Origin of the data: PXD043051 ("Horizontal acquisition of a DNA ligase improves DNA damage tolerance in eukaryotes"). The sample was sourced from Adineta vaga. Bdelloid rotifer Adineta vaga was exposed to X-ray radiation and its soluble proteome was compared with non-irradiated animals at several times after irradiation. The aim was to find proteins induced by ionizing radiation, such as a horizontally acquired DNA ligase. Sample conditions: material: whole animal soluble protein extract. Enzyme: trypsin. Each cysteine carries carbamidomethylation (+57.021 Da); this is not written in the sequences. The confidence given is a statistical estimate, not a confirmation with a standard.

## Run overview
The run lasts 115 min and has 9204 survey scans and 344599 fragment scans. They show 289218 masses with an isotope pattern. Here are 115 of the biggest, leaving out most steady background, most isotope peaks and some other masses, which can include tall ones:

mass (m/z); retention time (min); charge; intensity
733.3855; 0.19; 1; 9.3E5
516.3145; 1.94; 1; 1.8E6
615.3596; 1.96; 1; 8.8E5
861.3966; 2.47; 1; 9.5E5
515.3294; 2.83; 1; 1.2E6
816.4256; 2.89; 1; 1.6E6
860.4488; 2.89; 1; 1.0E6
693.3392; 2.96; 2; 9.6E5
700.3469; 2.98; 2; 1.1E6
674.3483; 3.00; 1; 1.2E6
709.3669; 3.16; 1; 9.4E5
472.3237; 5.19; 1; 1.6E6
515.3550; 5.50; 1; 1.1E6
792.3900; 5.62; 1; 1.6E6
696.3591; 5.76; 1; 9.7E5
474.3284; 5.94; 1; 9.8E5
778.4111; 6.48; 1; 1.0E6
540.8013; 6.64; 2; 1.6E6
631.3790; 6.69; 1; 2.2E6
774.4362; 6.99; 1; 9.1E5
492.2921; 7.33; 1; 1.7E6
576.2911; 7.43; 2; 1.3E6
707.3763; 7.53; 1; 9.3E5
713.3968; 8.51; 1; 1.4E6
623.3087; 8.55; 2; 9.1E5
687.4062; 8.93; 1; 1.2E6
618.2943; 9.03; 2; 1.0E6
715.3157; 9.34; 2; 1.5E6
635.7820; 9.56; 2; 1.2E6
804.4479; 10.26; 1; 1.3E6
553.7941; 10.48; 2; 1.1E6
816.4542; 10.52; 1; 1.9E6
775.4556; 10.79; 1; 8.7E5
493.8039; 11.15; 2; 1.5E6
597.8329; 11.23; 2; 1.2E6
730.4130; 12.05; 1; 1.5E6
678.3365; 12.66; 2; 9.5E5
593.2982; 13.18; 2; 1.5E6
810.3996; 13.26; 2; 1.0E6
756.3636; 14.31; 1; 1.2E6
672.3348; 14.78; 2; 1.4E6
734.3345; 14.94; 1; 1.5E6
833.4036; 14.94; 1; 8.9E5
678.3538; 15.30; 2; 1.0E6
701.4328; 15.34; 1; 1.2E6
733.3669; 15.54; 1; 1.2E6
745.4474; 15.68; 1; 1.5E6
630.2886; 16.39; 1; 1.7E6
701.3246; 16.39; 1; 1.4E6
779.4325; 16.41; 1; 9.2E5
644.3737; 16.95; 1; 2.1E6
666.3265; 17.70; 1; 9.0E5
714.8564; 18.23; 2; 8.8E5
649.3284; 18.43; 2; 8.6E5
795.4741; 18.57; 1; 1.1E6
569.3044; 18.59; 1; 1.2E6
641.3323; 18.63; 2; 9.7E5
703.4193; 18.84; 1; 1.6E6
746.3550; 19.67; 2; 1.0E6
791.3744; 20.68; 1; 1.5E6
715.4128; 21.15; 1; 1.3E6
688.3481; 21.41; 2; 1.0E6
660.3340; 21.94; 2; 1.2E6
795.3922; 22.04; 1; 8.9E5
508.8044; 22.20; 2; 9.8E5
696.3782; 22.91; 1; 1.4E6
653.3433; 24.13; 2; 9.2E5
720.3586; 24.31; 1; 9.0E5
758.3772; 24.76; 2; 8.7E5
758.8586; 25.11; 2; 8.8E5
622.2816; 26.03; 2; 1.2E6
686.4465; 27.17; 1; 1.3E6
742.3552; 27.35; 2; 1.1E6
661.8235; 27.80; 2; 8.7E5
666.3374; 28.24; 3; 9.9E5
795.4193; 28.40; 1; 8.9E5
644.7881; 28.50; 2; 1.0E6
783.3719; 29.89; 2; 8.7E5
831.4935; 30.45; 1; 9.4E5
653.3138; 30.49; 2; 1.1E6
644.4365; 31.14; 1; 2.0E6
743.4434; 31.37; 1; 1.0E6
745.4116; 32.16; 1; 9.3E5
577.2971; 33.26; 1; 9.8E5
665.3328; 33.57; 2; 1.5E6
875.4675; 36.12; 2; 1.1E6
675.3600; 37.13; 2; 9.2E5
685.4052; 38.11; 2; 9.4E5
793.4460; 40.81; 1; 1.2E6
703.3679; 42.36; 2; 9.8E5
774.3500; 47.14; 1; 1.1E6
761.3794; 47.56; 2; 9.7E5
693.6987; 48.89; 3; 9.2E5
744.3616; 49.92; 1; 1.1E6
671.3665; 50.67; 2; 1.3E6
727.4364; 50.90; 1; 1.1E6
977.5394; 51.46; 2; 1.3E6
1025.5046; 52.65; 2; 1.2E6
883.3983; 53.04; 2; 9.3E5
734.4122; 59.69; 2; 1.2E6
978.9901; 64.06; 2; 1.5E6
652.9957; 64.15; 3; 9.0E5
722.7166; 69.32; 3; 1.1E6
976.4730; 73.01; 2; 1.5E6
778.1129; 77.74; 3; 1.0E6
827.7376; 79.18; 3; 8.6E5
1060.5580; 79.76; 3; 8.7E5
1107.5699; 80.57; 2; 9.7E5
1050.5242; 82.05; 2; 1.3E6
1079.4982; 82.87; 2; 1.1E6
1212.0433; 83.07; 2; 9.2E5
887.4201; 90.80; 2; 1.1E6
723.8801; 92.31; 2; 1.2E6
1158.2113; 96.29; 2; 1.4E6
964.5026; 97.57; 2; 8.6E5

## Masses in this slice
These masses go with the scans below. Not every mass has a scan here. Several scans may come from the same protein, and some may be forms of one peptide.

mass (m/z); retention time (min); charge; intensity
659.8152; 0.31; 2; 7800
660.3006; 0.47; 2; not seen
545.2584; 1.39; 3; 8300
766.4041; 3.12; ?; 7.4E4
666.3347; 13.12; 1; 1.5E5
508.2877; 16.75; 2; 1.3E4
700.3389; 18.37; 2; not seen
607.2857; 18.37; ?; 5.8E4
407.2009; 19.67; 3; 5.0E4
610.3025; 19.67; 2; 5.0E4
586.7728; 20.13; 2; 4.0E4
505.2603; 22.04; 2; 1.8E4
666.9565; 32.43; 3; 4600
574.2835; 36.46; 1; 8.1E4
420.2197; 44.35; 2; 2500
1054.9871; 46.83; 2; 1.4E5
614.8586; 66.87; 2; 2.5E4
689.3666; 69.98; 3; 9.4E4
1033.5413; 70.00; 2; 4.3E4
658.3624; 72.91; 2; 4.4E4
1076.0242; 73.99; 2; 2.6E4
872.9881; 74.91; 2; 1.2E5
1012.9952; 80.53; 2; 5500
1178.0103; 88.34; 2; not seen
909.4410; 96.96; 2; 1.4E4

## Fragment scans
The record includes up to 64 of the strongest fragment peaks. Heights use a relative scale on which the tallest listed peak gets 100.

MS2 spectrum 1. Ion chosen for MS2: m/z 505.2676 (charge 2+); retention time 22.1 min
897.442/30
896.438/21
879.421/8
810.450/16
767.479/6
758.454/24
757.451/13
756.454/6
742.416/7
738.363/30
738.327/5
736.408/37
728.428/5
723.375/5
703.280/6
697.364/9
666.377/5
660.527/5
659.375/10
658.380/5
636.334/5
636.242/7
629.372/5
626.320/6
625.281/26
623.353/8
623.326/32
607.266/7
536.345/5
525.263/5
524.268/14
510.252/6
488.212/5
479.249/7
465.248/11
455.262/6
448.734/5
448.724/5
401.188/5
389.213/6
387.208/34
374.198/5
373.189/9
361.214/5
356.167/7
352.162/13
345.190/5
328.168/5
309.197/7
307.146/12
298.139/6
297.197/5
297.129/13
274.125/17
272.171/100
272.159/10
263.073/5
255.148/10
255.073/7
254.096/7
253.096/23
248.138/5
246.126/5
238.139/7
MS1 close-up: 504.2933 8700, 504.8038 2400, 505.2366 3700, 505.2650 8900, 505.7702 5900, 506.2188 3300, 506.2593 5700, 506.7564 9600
Assignments: 272.171 (y2 +PR), 524.268 (y4 +HD), 736.408 (y6 +LV), 896.438 (y7 +C), 448.724 (y7++), 274.125 (b2 +IC), 387.208 (b3 +L), 623.326 (b5 +VH), 738.363 (b6 +D), 255.148 (y2-NH3), 879.421 (y7-NH3), 246.126 (a2), 352.162 (int. VHD), 373.189 (int. CLV), 465.248 (int. LVHD), 510.252 (int. CLVH)
Peptide: ICLVHDPR
Assignment confidence: almost certain
From: Bleomycin hydrolase (EDS130_LOCUS28834, A0A815B9I7, Adineta ricciae)

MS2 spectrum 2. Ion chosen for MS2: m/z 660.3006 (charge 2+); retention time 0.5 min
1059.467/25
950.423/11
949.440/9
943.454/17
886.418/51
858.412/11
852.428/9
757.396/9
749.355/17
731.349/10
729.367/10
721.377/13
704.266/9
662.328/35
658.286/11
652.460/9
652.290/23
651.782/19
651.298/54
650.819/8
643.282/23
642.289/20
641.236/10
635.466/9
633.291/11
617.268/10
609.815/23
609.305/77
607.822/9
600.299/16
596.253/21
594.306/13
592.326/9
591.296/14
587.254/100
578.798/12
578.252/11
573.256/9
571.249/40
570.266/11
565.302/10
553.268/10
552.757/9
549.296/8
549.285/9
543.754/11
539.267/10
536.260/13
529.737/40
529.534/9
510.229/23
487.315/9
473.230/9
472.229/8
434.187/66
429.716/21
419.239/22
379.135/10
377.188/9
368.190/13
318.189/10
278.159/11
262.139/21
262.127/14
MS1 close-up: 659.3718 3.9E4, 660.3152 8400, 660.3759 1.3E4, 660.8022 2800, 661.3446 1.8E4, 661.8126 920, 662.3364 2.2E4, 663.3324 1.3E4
Assignments: 262.139 (y2 +DK), 434.187 (y4 +GD), 571.249 (y5 +H), 658.286 (y6 +S), 419.239 (b3 +YRV), 662.328 (b5 +EN), 749.355 (b6 +S), 886.418 (b7 +H), 943.454 (b8 +G), 472.229 (b8++), 529.737 (b9++ +D), 587.254 (b10++ +D), 570.266 (y10-NH3++), 731.349 (b6-H2O), 578.252 (b10-H2O++), 651.298 (precursor-H2O++), 651.782 (precursor-NH3++)
Peptide: YRVENSHGDDK
Assignment confidence: almost certain
From: Bleomycin hydrolase (EDS130_LOCUS28834, A0A815B9I7, Adineta ricciae)

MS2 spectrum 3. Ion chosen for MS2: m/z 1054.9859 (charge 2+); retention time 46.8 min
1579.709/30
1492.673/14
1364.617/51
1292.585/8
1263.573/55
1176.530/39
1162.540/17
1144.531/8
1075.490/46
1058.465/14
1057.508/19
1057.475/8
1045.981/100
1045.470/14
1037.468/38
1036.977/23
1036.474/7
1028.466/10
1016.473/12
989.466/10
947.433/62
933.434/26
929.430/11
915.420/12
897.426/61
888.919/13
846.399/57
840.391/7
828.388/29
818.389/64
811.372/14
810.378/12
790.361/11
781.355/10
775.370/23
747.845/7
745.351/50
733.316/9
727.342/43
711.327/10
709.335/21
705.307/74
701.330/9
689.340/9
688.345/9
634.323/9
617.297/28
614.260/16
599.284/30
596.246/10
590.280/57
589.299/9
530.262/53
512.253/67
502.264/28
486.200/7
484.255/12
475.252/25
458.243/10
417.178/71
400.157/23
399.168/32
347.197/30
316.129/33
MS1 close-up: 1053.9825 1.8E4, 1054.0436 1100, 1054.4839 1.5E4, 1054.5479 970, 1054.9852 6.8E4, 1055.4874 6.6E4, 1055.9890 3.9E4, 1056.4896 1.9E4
Assignments: none made
Peptide: no confident match

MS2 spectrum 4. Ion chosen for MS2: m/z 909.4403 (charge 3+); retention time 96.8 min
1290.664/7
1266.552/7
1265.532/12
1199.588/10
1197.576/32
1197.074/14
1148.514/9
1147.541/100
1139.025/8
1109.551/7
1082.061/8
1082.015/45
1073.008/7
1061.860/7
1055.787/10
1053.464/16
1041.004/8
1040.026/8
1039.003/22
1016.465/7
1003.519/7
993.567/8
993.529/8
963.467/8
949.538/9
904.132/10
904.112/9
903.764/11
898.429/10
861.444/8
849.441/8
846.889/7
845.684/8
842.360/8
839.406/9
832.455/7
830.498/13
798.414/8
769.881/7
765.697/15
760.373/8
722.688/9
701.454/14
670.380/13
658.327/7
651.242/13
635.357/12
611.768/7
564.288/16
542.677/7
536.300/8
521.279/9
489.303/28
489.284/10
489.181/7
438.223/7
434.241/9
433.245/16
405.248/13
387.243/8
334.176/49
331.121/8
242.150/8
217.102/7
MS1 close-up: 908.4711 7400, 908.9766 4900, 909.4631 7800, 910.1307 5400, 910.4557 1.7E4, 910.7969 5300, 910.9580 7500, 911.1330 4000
Assignments: none made
Peptide: unassigned

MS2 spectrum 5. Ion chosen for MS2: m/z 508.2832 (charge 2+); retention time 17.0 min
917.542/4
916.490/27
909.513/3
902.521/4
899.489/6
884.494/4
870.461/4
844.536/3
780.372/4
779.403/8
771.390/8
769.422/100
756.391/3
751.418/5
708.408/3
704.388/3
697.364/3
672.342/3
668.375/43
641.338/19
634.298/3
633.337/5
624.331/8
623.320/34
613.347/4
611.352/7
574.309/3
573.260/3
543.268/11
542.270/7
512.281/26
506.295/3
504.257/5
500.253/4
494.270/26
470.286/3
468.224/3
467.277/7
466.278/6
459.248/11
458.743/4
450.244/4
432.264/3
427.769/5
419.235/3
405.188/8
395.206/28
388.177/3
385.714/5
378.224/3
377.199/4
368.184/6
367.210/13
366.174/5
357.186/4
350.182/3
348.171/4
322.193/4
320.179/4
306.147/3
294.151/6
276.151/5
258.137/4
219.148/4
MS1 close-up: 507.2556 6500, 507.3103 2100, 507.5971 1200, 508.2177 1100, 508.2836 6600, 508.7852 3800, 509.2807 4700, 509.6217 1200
Assignments: 276.151 (y2 +EK), 512.281 (y4 +HV), 611.352 (y5 +V), 668.375 (y6 +G), 769.422 (y7 +T), 916.490 (y8 +F), 458.743 (y8++), 641.338 (b6), 494.270 (y4-H2O), 751.418 (y7-H2O), 623.320 (b6-H2O), 219.148 (a2), 613.347 (a6), 306.147 (int. FTG), 366.174 (int. HVE), 395.206 (int. TGVH)
Peptide: VFTGVHVEK
Assignment confidence: almost certain
From: Bleomycin hydrolase (EDS130_LOCUS28834, A0A815B9I7, Adineta ricciae)

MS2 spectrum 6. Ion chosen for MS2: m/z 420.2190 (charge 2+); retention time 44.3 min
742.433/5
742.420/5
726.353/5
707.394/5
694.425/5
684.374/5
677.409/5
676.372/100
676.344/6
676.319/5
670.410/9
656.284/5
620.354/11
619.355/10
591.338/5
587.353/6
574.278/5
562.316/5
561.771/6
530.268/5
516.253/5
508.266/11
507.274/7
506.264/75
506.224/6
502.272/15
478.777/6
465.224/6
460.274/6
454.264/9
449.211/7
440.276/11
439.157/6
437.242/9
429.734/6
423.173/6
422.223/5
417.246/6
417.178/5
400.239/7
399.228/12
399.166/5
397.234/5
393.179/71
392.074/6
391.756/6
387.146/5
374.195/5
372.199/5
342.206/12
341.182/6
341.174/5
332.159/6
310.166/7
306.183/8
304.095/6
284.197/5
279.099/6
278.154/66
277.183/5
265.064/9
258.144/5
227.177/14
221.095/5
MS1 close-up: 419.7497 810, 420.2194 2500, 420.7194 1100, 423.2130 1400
Assignments: 278.154 (y2 +MK), 393.179 (y3 +D), 506.264 (y4 +L), 619.355 (y5 +I), 676.372 (y6 +G), 221.095 (b2 +YG), 306.183 (a3), 227.177 (int. IL), 284.197 (int. GIL), 342.206 (int. ILD), 399.228 (int. GILD)
Peptide: YGILDMK
Assignment confidence: more likely than not
From: Bleomycin hydrolase (EDS130_LOCUS28834, A0A815B9I7, Adineta ricciae), if the peptide is right

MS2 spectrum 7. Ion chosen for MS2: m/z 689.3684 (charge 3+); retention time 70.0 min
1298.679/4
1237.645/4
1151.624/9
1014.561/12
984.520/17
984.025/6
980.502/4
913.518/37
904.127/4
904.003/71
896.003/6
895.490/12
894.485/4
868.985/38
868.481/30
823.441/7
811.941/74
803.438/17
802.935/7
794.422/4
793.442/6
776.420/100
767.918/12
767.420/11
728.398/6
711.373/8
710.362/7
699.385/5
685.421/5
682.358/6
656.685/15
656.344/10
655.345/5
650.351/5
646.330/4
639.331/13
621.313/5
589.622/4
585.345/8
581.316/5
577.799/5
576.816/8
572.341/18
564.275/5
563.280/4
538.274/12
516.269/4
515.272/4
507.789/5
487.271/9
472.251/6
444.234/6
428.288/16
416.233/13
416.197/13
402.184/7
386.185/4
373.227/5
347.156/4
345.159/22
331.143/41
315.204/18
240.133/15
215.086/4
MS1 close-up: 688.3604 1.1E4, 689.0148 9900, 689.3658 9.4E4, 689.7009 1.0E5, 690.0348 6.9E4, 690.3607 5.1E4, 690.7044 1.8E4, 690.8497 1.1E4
Assignments: 315.204 (y3 +PAK), 428.288 (y4 +L), 572.341 (y6 +GS), 685.421 (y7 +L), 913.518 (y9 +PM), 1014.561 (y10 +T), 507.789 (y10++), 1151.624 (y11 +H), 1298.679 (y12 +F), 699.385 (y13++ +V), 776.420 (y15++ +PG), 811.941 (y16++ +A), 868.481 (y17++ +I), 904.003 (y18++ +A), 984.025 (y19++ +C), 656.344 (y19+++), 331.143 (b3 +VCA), 444.234 (b4 +I), 515.272 (b5 +A), 767.420 (y15-H2O++), 767.918 (y15-NH3++), 802.935 (y16-H2O++), 803.438 (y16-NH3++), 416.233 (a4), 487.271 (a5), 345.159 (int. CAI), 386.185 (int. FHT), 416.197 (int. CAIA), 538.274 (int. PGVFH), 656.685 (y19+++ iso1), 868.985 (y17++ iso1)
Peptide: VCAIAPGVFHTPMLGSLPAK
Assignment confidence: almost certain
From: Uncharacterized protein (EDS130_LOCUS10809, A0A814AYP4, Adineta ricciae)

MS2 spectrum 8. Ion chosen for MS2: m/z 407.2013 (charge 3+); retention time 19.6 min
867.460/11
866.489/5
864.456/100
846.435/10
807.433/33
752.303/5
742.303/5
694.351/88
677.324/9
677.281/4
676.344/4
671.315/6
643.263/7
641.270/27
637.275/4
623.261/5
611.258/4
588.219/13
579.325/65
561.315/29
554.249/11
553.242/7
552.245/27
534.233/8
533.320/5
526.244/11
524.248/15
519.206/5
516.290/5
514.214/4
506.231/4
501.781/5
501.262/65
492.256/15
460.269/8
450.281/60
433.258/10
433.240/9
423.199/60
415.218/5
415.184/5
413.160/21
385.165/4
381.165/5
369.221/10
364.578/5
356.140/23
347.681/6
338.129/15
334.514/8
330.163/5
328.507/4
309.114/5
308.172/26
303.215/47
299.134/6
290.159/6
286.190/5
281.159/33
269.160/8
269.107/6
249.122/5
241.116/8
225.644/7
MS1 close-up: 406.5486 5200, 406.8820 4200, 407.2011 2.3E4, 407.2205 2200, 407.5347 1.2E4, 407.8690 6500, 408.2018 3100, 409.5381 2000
Assignments: 303.215 (y2 +KR), 450.281 (y3 +F), 225.644 (y3++), 579.325 (y4 +E), 694.351 (y5 +D), 347.681 (y5++), 807.433 (y6 +L), 864.456 (y7 +G), 501.262 (y8++ +H), 356.140 (b3 +SMH), 413.160 (b4 +G), 526.244 (b5 +L), 641.270 (b6 +D), 286.190 (y2-NH3), 433.258 (y3-NH3), 561.315 (y4-H2O), 281.159 (y4-H2O++), 676.344 (y5-H2O), 677.324 (y5-NH3), 492.256 (y8-H2O++), 338.129 (b3-H2O), 623.261 (b6-H2O), 752.303 (b7-H2O), 385.165 (a4), 269.107 (int. MH), 308.172 (int. HGL), 415.184 (int. GLDE), 423.199 (int. HGLD)
Peptide: SMHGLDEFKR
Assignment confidence: almost certain
From: Uncharacterized protein (EDS130_LOCUS10809, A0A814AYP4, Adineta ricciae)

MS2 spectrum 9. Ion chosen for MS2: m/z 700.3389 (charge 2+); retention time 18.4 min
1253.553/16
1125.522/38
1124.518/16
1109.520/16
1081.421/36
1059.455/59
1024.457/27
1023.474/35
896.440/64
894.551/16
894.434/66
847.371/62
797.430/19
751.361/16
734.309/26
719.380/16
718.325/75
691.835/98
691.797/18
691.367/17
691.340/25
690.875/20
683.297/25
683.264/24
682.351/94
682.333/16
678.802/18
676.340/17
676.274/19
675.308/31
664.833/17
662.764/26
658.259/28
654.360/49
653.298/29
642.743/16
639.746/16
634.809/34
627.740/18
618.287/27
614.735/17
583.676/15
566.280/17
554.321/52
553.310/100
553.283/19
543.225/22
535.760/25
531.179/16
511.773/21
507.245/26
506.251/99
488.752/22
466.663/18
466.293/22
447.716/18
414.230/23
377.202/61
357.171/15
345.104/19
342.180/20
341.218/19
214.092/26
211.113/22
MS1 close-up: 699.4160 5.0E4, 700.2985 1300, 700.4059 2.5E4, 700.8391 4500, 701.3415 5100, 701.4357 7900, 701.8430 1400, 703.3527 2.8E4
Assignments: 377.202 (y3 +TEK), 506.251 (y4 +E), 718.325 (y6 +PD), 847.371 (y7 +E), 1059.455 (y9 +PD), 664.833 (y11++ +RL), 553.310 (b5), 682.351 (b6 +E), 894.434 (b8 +PD), 447.716 (b8++), 1023.474 (b9 +E), 1124.518 (b10 +T), 1253.553 (b11 +E), 618.287 (b11-H2O++), 654.360 (a6), 691.340 (precursor-H2O++), 691.835 (precursor-NH3++)
Peptide: ARLPDEPDETEK
Assignment confidence: almost certain
From: UBX domain-containing protein (JYZ213_LOCUS11771, A0A814B6F8, Adineta steineri)

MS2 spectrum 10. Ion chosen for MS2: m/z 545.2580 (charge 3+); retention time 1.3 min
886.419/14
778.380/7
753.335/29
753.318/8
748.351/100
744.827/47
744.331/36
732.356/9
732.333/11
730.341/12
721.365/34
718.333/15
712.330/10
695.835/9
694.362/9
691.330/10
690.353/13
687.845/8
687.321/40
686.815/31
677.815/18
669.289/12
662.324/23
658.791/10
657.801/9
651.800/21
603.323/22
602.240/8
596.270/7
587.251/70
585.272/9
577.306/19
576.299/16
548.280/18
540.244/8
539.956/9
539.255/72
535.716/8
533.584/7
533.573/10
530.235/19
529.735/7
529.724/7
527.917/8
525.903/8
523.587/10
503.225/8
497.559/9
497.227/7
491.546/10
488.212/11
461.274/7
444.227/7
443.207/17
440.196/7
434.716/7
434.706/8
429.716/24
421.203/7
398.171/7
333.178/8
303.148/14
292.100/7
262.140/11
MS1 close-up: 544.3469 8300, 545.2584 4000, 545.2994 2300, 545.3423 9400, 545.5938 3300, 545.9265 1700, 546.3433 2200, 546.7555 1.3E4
Compared with scan 2, the neutral mass is about 314.17 Da heavier. Recurring here: scan 2's b5, b7, b9++, b10++ and y2. Shifted by that mass: that scan's y4 to 748.351 (y7 here).
Assignments: 262.140 (y2 +DK), 333.178 (y3 +A), 461.274 (y4 +K), 576.299 (y5 +D), 691.330 (y6 +D), 748.351 (y7 +G), 443.207 (y8++ +H), 657.801 (y12++), 548.280 (b4), 662.324 (b5 +N), 886.419 (b7 +SH), 529.735 (b9++ +GD), 587.251 (b10++ +D), 686.815 (b12++ +KA), 744.331 (b13++ +D), 730.341 (y7-H2O), 303.148 (b2-NH3), 732.333 (b6-NH3), 434.706 (b7-H2O++), 677.815 (b12-H2O++), 539.255 (precursor-H2O+++), 687.321 (b12++ iso1), 744.827 (b13++ iso1)
Peptide: YRVENSHGDDKADK
Assignment confidence: almost certain
From: Bleomycin hydrolase (EDS130_LOCUS28834, A0A815B9I7, Adineta ricciae)

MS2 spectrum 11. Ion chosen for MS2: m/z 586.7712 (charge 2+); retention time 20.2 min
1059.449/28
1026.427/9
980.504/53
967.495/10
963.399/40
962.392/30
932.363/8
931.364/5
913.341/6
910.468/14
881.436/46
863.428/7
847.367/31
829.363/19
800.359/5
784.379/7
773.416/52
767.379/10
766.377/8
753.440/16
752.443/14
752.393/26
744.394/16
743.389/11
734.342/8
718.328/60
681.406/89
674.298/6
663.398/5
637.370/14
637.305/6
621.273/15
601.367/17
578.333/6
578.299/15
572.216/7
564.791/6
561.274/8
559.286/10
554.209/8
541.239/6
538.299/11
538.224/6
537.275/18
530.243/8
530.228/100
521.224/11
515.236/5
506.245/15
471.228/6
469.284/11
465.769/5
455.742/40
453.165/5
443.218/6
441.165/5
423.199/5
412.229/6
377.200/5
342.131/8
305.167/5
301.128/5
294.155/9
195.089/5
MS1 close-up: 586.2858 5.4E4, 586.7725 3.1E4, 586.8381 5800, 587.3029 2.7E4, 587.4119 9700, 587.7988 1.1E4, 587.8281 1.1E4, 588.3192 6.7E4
Relative to scan 9, this peptide measures about 227.14 Da lighter. Recurring here: scan 9's y3, y4, y6, y7 and y9. Moved by the same mass: scan 9's b11 to 1026.427 (b9 here).
Assignments: 377.200 (y3 +TEK), 506.245 (y4 +E), 621.273 (y5 +D), 718.328 (y6 +P), 847.367 (y7 +E), 962.392 (y8 +D), 1059.449 (y9 +P), 530.228 (y9++), 1026.427 (b9), 829.363 (y7-H2O), 521.224 (y9-H2O++), 342.131 (int. PDE), 554.209 (int. PDEPD), 572.216 (int. PDETE)
Peptide: LPDEPDETEK
Assignment confidence: almost certain
From: UBX domain-containing protein (JYZ213_LOCUS11771, A0A814B6F8, Adineta steineri)

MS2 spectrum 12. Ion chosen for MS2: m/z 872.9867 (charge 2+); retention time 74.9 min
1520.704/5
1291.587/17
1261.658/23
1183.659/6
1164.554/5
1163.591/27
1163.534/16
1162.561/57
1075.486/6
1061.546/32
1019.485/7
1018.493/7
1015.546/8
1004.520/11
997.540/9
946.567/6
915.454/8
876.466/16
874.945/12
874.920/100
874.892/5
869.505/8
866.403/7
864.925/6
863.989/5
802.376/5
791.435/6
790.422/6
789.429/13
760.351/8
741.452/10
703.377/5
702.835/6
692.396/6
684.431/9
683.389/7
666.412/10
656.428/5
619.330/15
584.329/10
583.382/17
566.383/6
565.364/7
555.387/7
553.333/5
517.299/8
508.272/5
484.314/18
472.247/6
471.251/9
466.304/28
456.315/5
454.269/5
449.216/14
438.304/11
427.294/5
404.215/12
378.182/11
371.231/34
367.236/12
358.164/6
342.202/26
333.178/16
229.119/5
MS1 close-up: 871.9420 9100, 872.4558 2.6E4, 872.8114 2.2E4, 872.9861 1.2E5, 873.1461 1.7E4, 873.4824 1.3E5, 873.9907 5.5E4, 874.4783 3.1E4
Assignments: 378.182 (y3 +CAK), 449.216 (y4 +A), 619.330 (y6 +GL), 789.429 (y8 +GL), 876.466 (y9 +S), 1004.520 (y11 +GA), 1061.546 (y12 +G), 1261.658 (y14 +VT), 371.231 (b4), 484.314 (b5 +L), 583.382 (b6 +V), 684.431 (b7 +T), 741.452 (b8 +G), 869.505 (b10 +GA), 1183.659 (b14), 466.304 (b5-H2O), 565.364 (b6-H2O), 666.412 (b7-H2O), 456.315 (a5), 555.387 (a6), 863.989 (precursor-H2O++), 427.294 (int. LVTL)
Peptide: GLVTLVTGGASGLGLACAK
Assignment confidence: almost certain
From: Uncharacterized protein (EDS130_LOCUS10809, A0A814AYP4, Adineta ricciae)

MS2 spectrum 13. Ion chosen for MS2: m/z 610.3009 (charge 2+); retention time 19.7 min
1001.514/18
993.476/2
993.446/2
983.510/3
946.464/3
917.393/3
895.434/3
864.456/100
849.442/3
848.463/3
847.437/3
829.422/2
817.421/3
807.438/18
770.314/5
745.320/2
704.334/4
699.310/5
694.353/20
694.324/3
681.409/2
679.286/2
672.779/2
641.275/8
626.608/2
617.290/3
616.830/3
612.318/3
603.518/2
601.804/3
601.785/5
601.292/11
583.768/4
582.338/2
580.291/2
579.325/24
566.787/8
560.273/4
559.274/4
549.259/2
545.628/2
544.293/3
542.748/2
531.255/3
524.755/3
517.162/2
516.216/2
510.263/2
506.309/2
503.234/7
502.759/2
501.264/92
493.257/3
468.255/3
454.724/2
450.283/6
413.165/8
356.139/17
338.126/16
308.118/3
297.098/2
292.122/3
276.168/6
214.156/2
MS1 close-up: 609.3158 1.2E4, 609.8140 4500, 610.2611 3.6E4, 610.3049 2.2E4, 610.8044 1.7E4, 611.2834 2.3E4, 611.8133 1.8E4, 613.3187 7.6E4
Same neutral mass as scan 8, at another charge and at about the same time. Recurring here: scan 8's b4, b6, y3, y4, y5, y6, y7 and y8++.
Assignments: 450.283 (y3 +FKR), 579.325 (y4 +E), 694.353 (y5 +D), 807.438 (y6 +L), 864.456 (y7 +G), 1001.514 (y8 +H), 501.264 (y8++), 566.787 (y9++ +M), 356.139 (b3 +SMH), 413.165 (b4 +G), 641.275 (b6 +LD), 770.314 (b7 +E), 917.393 (b8 +F), 847.437 (y7-NH3), 983.510 (y8-H2O), 338.126 (b3-H2O), 601.292 (precursor-H2O++), 601.785 (precursor-NH3++)
Peptide: SMHGLDEFKR
Assignment confidence: almost certain
From: Uncharacterized protein (EDS130_LOCUS10809, A0A814AYP4, Adineta ricciae)

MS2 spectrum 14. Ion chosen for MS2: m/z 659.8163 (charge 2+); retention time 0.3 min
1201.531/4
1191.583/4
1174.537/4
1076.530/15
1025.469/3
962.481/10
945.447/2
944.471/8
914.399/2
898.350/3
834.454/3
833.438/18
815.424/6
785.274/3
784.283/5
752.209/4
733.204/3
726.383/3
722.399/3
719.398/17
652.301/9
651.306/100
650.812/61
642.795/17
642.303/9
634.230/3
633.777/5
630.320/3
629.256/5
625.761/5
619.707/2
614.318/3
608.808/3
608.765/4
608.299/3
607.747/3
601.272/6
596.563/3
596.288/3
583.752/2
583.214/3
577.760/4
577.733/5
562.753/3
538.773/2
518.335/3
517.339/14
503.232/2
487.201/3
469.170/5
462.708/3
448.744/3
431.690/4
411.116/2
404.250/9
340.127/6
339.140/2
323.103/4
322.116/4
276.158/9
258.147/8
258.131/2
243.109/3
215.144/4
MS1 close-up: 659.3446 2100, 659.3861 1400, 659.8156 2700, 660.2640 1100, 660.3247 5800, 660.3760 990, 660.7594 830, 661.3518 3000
Assignments: none made
Peptide: unassigned

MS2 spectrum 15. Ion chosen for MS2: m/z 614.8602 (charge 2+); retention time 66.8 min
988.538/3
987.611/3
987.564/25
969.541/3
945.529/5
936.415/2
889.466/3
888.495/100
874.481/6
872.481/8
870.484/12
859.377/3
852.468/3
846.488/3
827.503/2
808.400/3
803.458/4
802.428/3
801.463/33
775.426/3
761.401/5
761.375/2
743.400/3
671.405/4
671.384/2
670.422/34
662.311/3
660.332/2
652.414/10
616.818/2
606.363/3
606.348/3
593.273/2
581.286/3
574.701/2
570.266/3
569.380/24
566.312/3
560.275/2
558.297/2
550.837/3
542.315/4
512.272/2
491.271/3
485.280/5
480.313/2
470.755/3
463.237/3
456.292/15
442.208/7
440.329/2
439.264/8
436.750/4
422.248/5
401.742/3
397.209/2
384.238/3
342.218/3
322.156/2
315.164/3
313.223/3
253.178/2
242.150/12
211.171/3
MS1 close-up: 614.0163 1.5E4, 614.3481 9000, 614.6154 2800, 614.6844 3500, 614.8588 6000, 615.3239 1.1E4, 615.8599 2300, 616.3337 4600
Assignments: 456.292 (y4), 569.380 (y5 +L), 670.422 (y6 +T), 801.463 (y7 +M), 888.495 (y8 +S), 987.564 (y9 +V), 242.150 (b3 +GAI), 660.332 (b7), 439.264 (y4-NH3), 652.414 (y6-H2O), 485.280 (y9-H2O++), 542.315 (y10-NH3++), 852.468 (b9-H2O), 606.348 (precursor-NH3++)
Peptide: GAIVSMTLPLAR
Assignment confidence: almost certain
From: Uncharacterized protein (EDS130_LOCUS10809, A0A814AYP4, Adineta ricciae)

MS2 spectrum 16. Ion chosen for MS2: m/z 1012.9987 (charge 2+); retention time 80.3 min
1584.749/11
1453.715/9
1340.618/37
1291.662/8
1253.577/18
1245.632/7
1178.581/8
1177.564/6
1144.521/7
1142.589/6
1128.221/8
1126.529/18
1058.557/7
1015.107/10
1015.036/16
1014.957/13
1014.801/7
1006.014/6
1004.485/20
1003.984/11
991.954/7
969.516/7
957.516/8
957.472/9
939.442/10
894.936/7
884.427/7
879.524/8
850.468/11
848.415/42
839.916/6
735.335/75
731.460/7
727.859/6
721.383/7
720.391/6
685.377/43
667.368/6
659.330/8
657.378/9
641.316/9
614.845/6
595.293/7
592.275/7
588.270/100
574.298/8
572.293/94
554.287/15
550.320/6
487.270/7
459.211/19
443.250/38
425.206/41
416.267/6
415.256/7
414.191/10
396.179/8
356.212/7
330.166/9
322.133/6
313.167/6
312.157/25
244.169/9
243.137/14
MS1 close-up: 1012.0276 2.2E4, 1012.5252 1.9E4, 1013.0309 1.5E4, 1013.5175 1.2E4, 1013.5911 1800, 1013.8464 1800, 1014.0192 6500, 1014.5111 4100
Assignments: 425.206 (y3 +YDK), 588.270 (y4 +Y), 735.335 (y5 +F), 848.415 (y6 +L), 1253.577 (y9 +QNY), 1340.618 (y10 +S), 1453.715 (y11 +L), 330.166 (b3 +ISE), 443.250 (b4 +L), 572.293 (b5 +E), 685.377 (b6 +L), 1177.564 (b10), 839.916 (y13-NH3++), 312.157 (b3-H2O), 554.287 (b5-H2O), 667.368 (b6-H2O), 415.256 (a4), 657.378 (a6), 1003.984 (precursor-H2O++), 1004.485 (precursor-NH3++), 459.211 (int. SELE)
Peptide: ISELELSQNYLFYYDK
Assignment confidence: almost certain
From: a variant or close relative of Bleomycin hydrolase (EDS130_LOCUS28834, A0A815B9I7, Adineta ricciae)

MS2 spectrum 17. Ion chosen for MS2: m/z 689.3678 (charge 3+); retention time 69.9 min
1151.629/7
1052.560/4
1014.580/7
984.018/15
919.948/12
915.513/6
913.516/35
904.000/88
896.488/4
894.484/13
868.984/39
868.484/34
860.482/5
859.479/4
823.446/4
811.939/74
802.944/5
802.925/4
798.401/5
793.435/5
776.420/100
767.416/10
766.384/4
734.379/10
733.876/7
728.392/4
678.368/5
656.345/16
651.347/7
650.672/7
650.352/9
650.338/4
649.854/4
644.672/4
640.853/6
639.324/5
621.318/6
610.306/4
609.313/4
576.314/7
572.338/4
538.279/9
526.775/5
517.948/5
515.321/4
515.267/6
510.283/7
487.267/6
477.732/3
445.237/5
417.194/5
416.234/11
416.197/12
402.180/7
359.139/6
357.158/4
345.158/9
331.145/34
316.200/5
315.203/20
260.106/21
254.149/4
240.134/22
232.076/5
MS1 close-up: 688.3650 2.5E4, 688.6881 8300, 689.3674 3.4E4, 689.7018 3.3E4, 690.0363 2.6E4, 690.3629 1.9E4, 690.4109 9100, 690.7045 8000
Same precursor as scan 7 and at about the same time. Recurring here: that scan's y10, y11, y15++, y16++, y17++, y18++, y19++ and y19+++.
Assignments: 315.203 (y3 +PAK), 515.321 (y5 +SL), 572.338 (y6 +G), 913.516 (y9 +PML), 1014.580 (y10 +T), 1151.629 (y11 +H), 576.314 (y11++), 649.854 (y12++ +F), 776.420 (y15++ +PGV), 811.939 (y16++ +A), 868.484 (y17++ +I), 904.000 (y18++ +A), 984.018 (y19++ +C), 656.345 (y19+++), 260.106 (b2 +VC), 331.145 (b3 +A), 515.267 (b5 +IA), 526.775 (b10++), 896.488 (y9-NH3), 640.853 (y12-H2O++), 767.416 (y15-H2O++), 802.944 (y16-H2O++), 859.479 (y17-H2O++), 487.267 (a5), 232.076 (int. CA), 254.149 (int. PGV), 345.158 (int. CAI), 416.197 (int. CAIA), 538.279 (int. PGVFH), 639.324 (int. PGVFHT), 868.984 (y17++ iso1)
Peptide: VCAIAPGVFHTPMLGSLPAK
Assignment confidence: almost certain
From: Uncharacterized protein (EDS130_LOCUS10809, A0A814AYP4, Adineta ricciae)

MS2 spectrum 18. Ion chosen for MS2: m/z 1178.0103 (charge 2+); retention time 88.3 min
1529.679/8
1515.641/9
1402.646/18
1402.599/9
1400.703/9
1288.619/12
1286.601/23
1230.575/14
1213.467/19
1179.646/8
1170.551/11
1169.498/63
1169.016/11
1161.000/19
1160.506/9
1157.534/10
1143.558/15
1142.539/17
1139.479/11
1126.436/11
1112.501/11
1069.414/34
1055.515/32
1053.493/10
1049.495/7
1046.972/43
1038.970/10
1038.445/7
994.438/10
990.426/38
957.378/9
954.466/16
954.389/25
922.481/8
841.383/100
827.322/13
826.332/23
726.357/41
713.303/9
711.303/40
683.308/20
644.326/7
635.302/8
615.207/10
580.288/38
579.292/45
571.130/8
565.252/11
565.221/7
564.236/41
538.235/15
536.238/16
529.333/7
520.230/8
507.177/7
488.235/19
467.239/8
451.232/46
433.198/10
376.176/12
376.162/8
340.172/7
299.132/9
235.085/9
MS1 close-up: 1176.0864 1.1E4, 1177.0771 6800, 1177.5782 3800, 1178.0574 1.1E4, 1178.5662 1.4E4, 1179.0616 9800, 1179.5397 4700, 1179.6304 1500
Assignments: none made
Peptide: unidentified

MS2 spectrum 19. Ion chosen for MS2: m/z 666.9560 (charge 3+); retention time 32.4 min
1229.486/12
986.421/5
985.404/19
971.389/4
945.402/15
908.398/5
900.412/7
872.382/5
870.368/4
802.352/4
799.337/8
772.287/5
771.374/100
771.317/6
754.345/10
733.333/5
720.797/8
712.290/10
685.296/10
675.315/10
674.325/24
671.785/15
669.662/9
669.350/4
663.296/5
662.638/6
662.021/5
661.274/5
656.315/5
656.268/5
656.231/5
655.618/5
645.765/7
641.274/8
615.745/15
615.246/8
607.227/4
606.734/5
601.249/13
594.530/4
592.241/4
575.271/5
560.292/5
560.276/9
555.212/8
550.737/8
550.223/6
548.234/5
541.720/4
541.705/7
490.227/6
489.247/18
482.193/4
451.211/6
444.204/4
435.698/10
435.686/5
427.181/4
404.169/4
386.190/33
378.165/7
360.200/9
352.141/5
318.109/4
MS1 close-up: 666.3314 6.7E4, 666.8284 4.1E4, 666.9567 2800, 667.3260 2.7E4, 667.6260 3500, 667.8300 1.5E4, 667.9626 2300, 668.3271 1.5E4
Assignments: 360.200 (y3 +GQR), 674.325 (y6 +DAQ), 771.374 (y7 +P), 386.190 (y7++), 900.412 (y8 +Q[Deamidated]), 555.212 (b4), 799.337 (b6 +IM), 870.368 (b7 +A), 435.686 (b7++), 985.404 (b8 +D), 550.223 (b9++ +N), 720.797 (b12++ +Q[Deamidated]PD), 656.315 (y6-H2O), 754.345 (y7-NH3), 592.241 (y11-NH3++), 541.705 (b9-NH3++), 661.274 (precursor-NH3+++), 318.109 (int. MAD)
Peptide: WACHIMADNQ[Deamidated]PDAQGQR
Assignment confidence: highly likely
From: Uncharacterized protein (EDS130_LOCUS10809, A0A814AYP4, Adineta ricciae)

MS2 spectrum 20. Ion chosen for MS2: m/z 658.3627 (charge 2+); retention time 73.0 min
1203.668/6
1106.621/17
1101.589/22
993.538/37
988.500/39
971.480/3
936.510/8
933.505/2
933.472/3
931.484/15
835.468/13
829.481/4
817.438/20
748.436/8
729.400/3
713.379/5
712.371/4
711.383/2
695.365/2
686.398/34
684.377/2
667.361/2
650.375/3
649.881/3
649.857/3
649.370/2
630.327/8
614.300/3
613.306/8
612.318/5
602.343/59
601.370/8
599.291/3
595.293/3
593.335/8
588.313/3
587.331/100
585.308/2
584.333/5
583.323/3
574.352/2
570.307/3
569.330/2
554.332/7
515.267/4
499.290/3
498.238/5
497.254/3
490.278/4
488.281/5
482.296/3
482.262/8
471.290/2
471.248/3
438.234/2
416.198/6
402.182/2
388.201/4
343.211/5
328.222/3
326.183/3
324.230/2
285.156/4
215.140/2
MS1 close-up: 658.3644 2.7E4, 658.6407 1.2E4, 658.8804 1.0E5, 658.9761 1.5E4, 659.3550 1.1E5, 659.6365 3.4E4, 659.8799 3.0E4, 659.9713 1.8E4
Assignments: 343.211 (y3 +PAR), 490.278 (y4 +F), 587.331 (y5 +P), 686.398 (y6 +V), 817.438 (y7 +M), 931.484 (y8 +N), 988.500 (y9 +G), 1101.589 (y10 +L), 215.140 (b2 +TL), 328.222 (b3 +L), 499.290 (b5 +GN), 630.327 (b6 +M), 729.400 (b7 +V), 326.183 (y3-NH3), 570.307 (y5-NH3), 971.480 (y9-NH3), 482.262 (b5-NH3), 612.318 (b6-H2O), 613.306 (b6-NH3), 711.383 (b7-H2O), 712.371 (b7-NH3), 471.290 (a5), 649.857 (precursor-NH3++), 285.156 (int. LGN), 402.182 (int. GNMV), 416.198 (int. LGNM)
Peptide: TLLGNMVPFPAR
Assignment confidence: almost certain
From: Uncharacterized protein (EDS130_LOCUS10809, A0A814AYP4, Adineta ricciae)

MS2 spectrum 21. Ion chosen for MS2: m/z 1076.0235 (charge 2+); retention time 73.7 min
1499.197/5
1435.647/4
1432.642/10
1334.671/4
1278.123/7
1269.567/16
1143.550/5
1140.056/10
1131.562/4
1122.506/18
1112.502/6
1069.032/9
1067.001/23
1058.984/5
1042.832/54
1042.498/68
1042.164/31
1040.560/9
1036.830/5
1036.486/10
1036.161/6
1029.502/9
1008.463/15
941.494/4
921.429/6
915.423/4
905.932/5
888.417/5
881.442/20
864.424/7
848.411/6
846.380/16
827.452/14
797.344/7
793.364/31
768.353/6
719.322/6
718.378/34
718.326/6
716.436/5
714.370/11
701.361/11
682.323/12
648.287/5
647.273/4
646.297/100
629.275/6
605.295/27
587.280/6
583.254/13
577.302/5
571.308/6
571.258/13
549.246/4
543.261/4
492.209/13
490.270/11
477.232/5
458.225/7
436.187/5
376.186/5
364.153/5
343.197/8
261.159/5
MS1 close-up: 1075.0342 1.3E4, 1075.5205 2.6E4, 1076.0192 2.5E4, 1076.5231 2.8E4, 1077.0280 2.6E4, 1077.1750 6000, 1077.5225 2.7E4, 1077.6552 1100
Assignments: 549.246 (y4), 646.297 (y5 +P), 793.364 (y6 +F), 888.417 (y14++), 261.159 (b2 +IF), 376.186 (b3 +D), 477.232 (b4 +T), 605.295 (b5 +Q), 718.378 (b6 +L), 881.442 (b7 +Y), 1143.550 (b9 +FD), 629.275 (y5-NH3), 587.280 (b5-H2O), 701.361 (b6-NH3), 864.424 (b7-NH3), 577.302 (a5), 1067.001 (precursor-H2O++), 343.197 (int. TQL), 364.153 (int. FDT), 458.225 (int. DTQL), 492.209 (int. FDTQ)
Peptide: IFDTQLYFDSKFPCQNK
Assignment confidence: almost certain
From: a variant or close relative of Bleomycin hydrolase (EDS130_LOCUS28834, A0A815B9I7, Adineta ricciae)

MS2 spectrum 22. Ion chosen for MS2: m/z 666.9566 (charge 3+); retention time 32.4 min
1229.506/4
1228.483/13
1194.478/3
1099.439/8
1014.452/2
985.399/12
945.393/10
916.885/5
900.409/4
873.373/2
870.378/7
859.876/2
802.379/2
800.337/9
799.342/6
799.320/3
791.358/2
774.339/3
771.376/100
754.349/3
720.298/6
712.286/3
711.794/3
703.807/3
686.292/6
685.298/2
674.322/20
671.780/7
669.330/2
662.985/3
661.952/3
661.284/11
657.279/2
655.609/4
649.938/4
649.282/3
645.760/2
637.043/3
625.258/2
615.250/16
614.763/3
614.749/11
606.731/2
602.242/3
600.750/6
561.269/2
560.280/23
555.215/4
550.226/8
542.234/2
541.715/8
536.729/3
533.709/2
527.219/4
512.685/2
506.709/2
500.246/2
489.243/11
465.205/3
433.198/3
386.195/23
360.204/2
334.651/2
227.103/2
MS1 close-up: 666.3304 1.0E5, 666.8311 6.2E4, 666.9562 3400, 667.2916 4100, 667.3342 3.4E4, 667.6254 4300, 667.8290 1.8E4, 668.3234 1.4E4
Same precursor as scan 19 and at about the same time. Shared peaks include that scan's b7, b8, b9++, y3, y6, y7, y7++ and y8.
Assignments: 360.204 (y3 +GQR), 674.322 (y6 +DAQ), 771.376 (y7 +P), 386.195 (y7++), 900.409 (y8 +Q[Deamidated]), 1014.452 (y9 +N), 791.358 (y14++), 555.215 (b4), 334.651 (b5++ +I), 799.342 (b6 +M), 870.378 (b7 +A), 985.399 (b8 +D), 1099.439 (b9 +N), 550.226 (b9++), 1228.483 (b10 +Q[Deamidated]), 614.749 (b10++), 754.349 (y7-NH3), 657.279 (y12-H2O++), 541.715 (b9-NH3++), 711.794 (b12-H2O++), 712.286 (b12-NH3++), 527.219 (a4), 661.284 (precursor-NH3+++), 227.103 (int. Q[Deamidated]P), 615.250 (b10++ iso1)
Peptide: WACHIMADNQ[Deamidated]PDAQGQR
Assignment confidence: almost certain
From: Uncharacterized protein (EDS130_LOCUS10809, A0A814AYP4, Adineta ricciae)

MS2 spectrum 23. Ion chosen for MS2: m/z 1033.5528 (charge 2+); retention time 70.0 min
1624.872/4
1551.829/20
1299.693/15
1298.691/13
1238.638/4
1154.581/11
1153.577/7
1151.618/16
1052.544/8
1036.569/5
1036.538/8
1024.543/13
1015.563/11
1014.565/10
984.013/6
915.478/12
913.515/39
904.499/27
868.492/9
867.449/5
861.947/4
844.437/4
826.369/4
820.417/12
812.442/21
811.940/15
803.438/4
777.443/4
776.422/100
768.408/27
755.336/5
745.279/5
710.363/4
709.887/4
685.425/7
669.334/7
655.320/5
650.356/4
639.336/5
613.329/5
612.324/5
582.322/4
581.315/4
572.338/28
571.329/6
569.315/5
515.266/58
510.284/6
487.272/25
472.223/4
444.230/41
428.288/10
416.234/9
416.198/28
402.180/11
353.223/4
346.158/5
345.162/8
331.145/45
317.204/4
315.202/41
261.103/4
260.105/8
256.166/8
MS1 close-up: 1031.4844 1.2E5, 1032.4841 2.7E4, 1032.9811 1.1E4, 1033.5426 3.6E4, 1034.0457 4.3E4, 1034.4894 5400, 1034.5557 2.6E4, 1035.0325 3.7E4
The same neutral mass as scan 7, in a different charge state and at about the same time. Shared peaks include that scan's y9, y10, y11, y12, y15++, y16++, y17++ and y19++.
Assignments: 315.202 (y3 +PAK), 428.288 (y4 +L), 572.338 (y6 +GS), 685.425 (y7 +L), 913.515 (y9 +PM), 1014.565 (y10 +T), 1151.618 (y11 +H), 1298.691 (y12 +F), 1551.829 (y15 +PGV), 776.422 (y15++), 811.940 (y16++ +A), 868.492 (y17++ +I), 984.013 (y19++ +CA), 260.105 (b2 +VC), 331.145 (b3 +A), 444.230 (b4 +I), 515.266 (b5 +A), 612.324 (b6 +P), 669.334 (b7 +G), 768.408 (b8 +V), 915.478 (b9 +F), 1052.544 (b10 +H), 1153.577 (b11 +T), 803.438 (y16-NH3++), 867.449 (b17-H2O++), 416.234 (a4), 487.272 (a5), 1024.543 (precursor-H2O++), 256.166 (int. AIA), 345.162 (int. CAI), 416.198 (int. CAIA), 812.442 (y16++ iso1), 1015.563 (y10 iso1), 1299.693 (y12 iso1)
Peptide: VCAIAPGVFHTPMLGSLPAK
Assignment confidence: almost certain
From: Uncharacterized protein (EDS130_LOCUS10809, A0A814AYP4, Adineta ricciae)

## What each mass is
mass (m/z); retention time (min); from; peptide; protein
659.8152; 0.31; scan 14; unknown; -
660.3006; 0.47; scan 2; YRVENSHGDDK; Bleomycin hydrolase (A0A815B9I7)
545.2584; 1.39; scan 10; YRVENSHGDDKADK; Bleomycin hydrolase (A0A815B9I7)
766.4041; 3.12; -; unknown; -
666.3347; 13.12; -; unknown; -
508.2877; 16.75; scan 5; VFTGVHVEK; Bleomycin hydrolase (A0A815B9I7)
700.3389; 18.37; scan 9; ARLPDEPDETEK; UBX domain-containing protein (A0A814B6F8)
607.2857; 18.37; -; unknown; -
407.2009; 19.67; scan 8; SMHGLDEFKR; Uncharacterized protein (A0A814AYP4)
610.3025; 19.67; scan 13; SMHGLDEFKR; Uncharacterized protein (A0A814AYP4)
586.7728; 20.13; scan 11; LPDEPDETEK; UBX domain-containing protein (A0A814B6F8)
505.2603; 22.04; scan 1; ICLVHDPR; Bleomycin hydrolase (A0A815B9I7)
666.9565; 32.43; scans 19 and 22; WACHIMADNQ[Deamidated]PDAQGQR; Uncharacterized protein (A0A814AYP4)
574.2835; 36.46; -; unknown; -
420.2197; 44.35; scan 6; YGILDMK (uncertain); Bleomycin hydrolase (A0A815B9I7), if the peptide is right
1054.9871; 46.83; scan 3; unknown; -
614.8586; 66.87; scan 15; GAIVSMTLPLAR; Uncharacterized protein (A0A814AYP4)
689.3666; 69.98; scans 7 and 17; VCAIAPGVFHTPMLGSLPAK; Uncharacterized protein (A0A814AYP4)
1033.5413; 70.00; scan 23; VCAIAPGVFHTPMLGSLPAK; Uncharacterized protein (A0A814AYP4)
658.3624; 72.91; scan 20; TLLGNMVPFPAR; Uncharacterized protein (A0A814AYP4)
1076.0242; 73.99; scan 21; IFDTQLYFDSKFPCQNK; a variant or close relative of Bleomycin hydrolase (A0A815B9I7)
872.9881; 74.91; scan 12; GLVTLVTGGASGLGLACAK; Uncharacterized protein (A0A814AYP4)
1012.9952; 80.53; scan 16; ISELELSQNYLFYYDK; a variant or close relative of Bleomycin hydrolase (A0A815B9I7)
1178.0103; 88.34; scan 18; unknown; -
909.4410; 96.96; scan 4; unknown; -

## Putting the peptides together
- Scans 1, 2, 5, 10, 16 and 21: 6 peptides of Bleomycin hydrolase (EDS130_LOCUS28834, A0A815B9I7, Adineta ricciae) or of its close relatives. Scan 6 may belong here too.
- Scans 7, 8, 12, 13, 15, 17, 19, 20, 22 and 23: 6 peptides of Uncharacterized protein (EDS130_LOCUS10809, A0A814AYP4, Adineta ricciae). These scans cover residues 3-21, 146-155, 170-186, 212-223, 232-251 and 254-265 of its 300 residues.
- Scans 9 and 11: 2 peptides of UBX domain-containing protein (JYZ213_LOCUS11771, A0A814B6F8, Adineta steineri). These scans cover residues 777-788 of its 867 residues.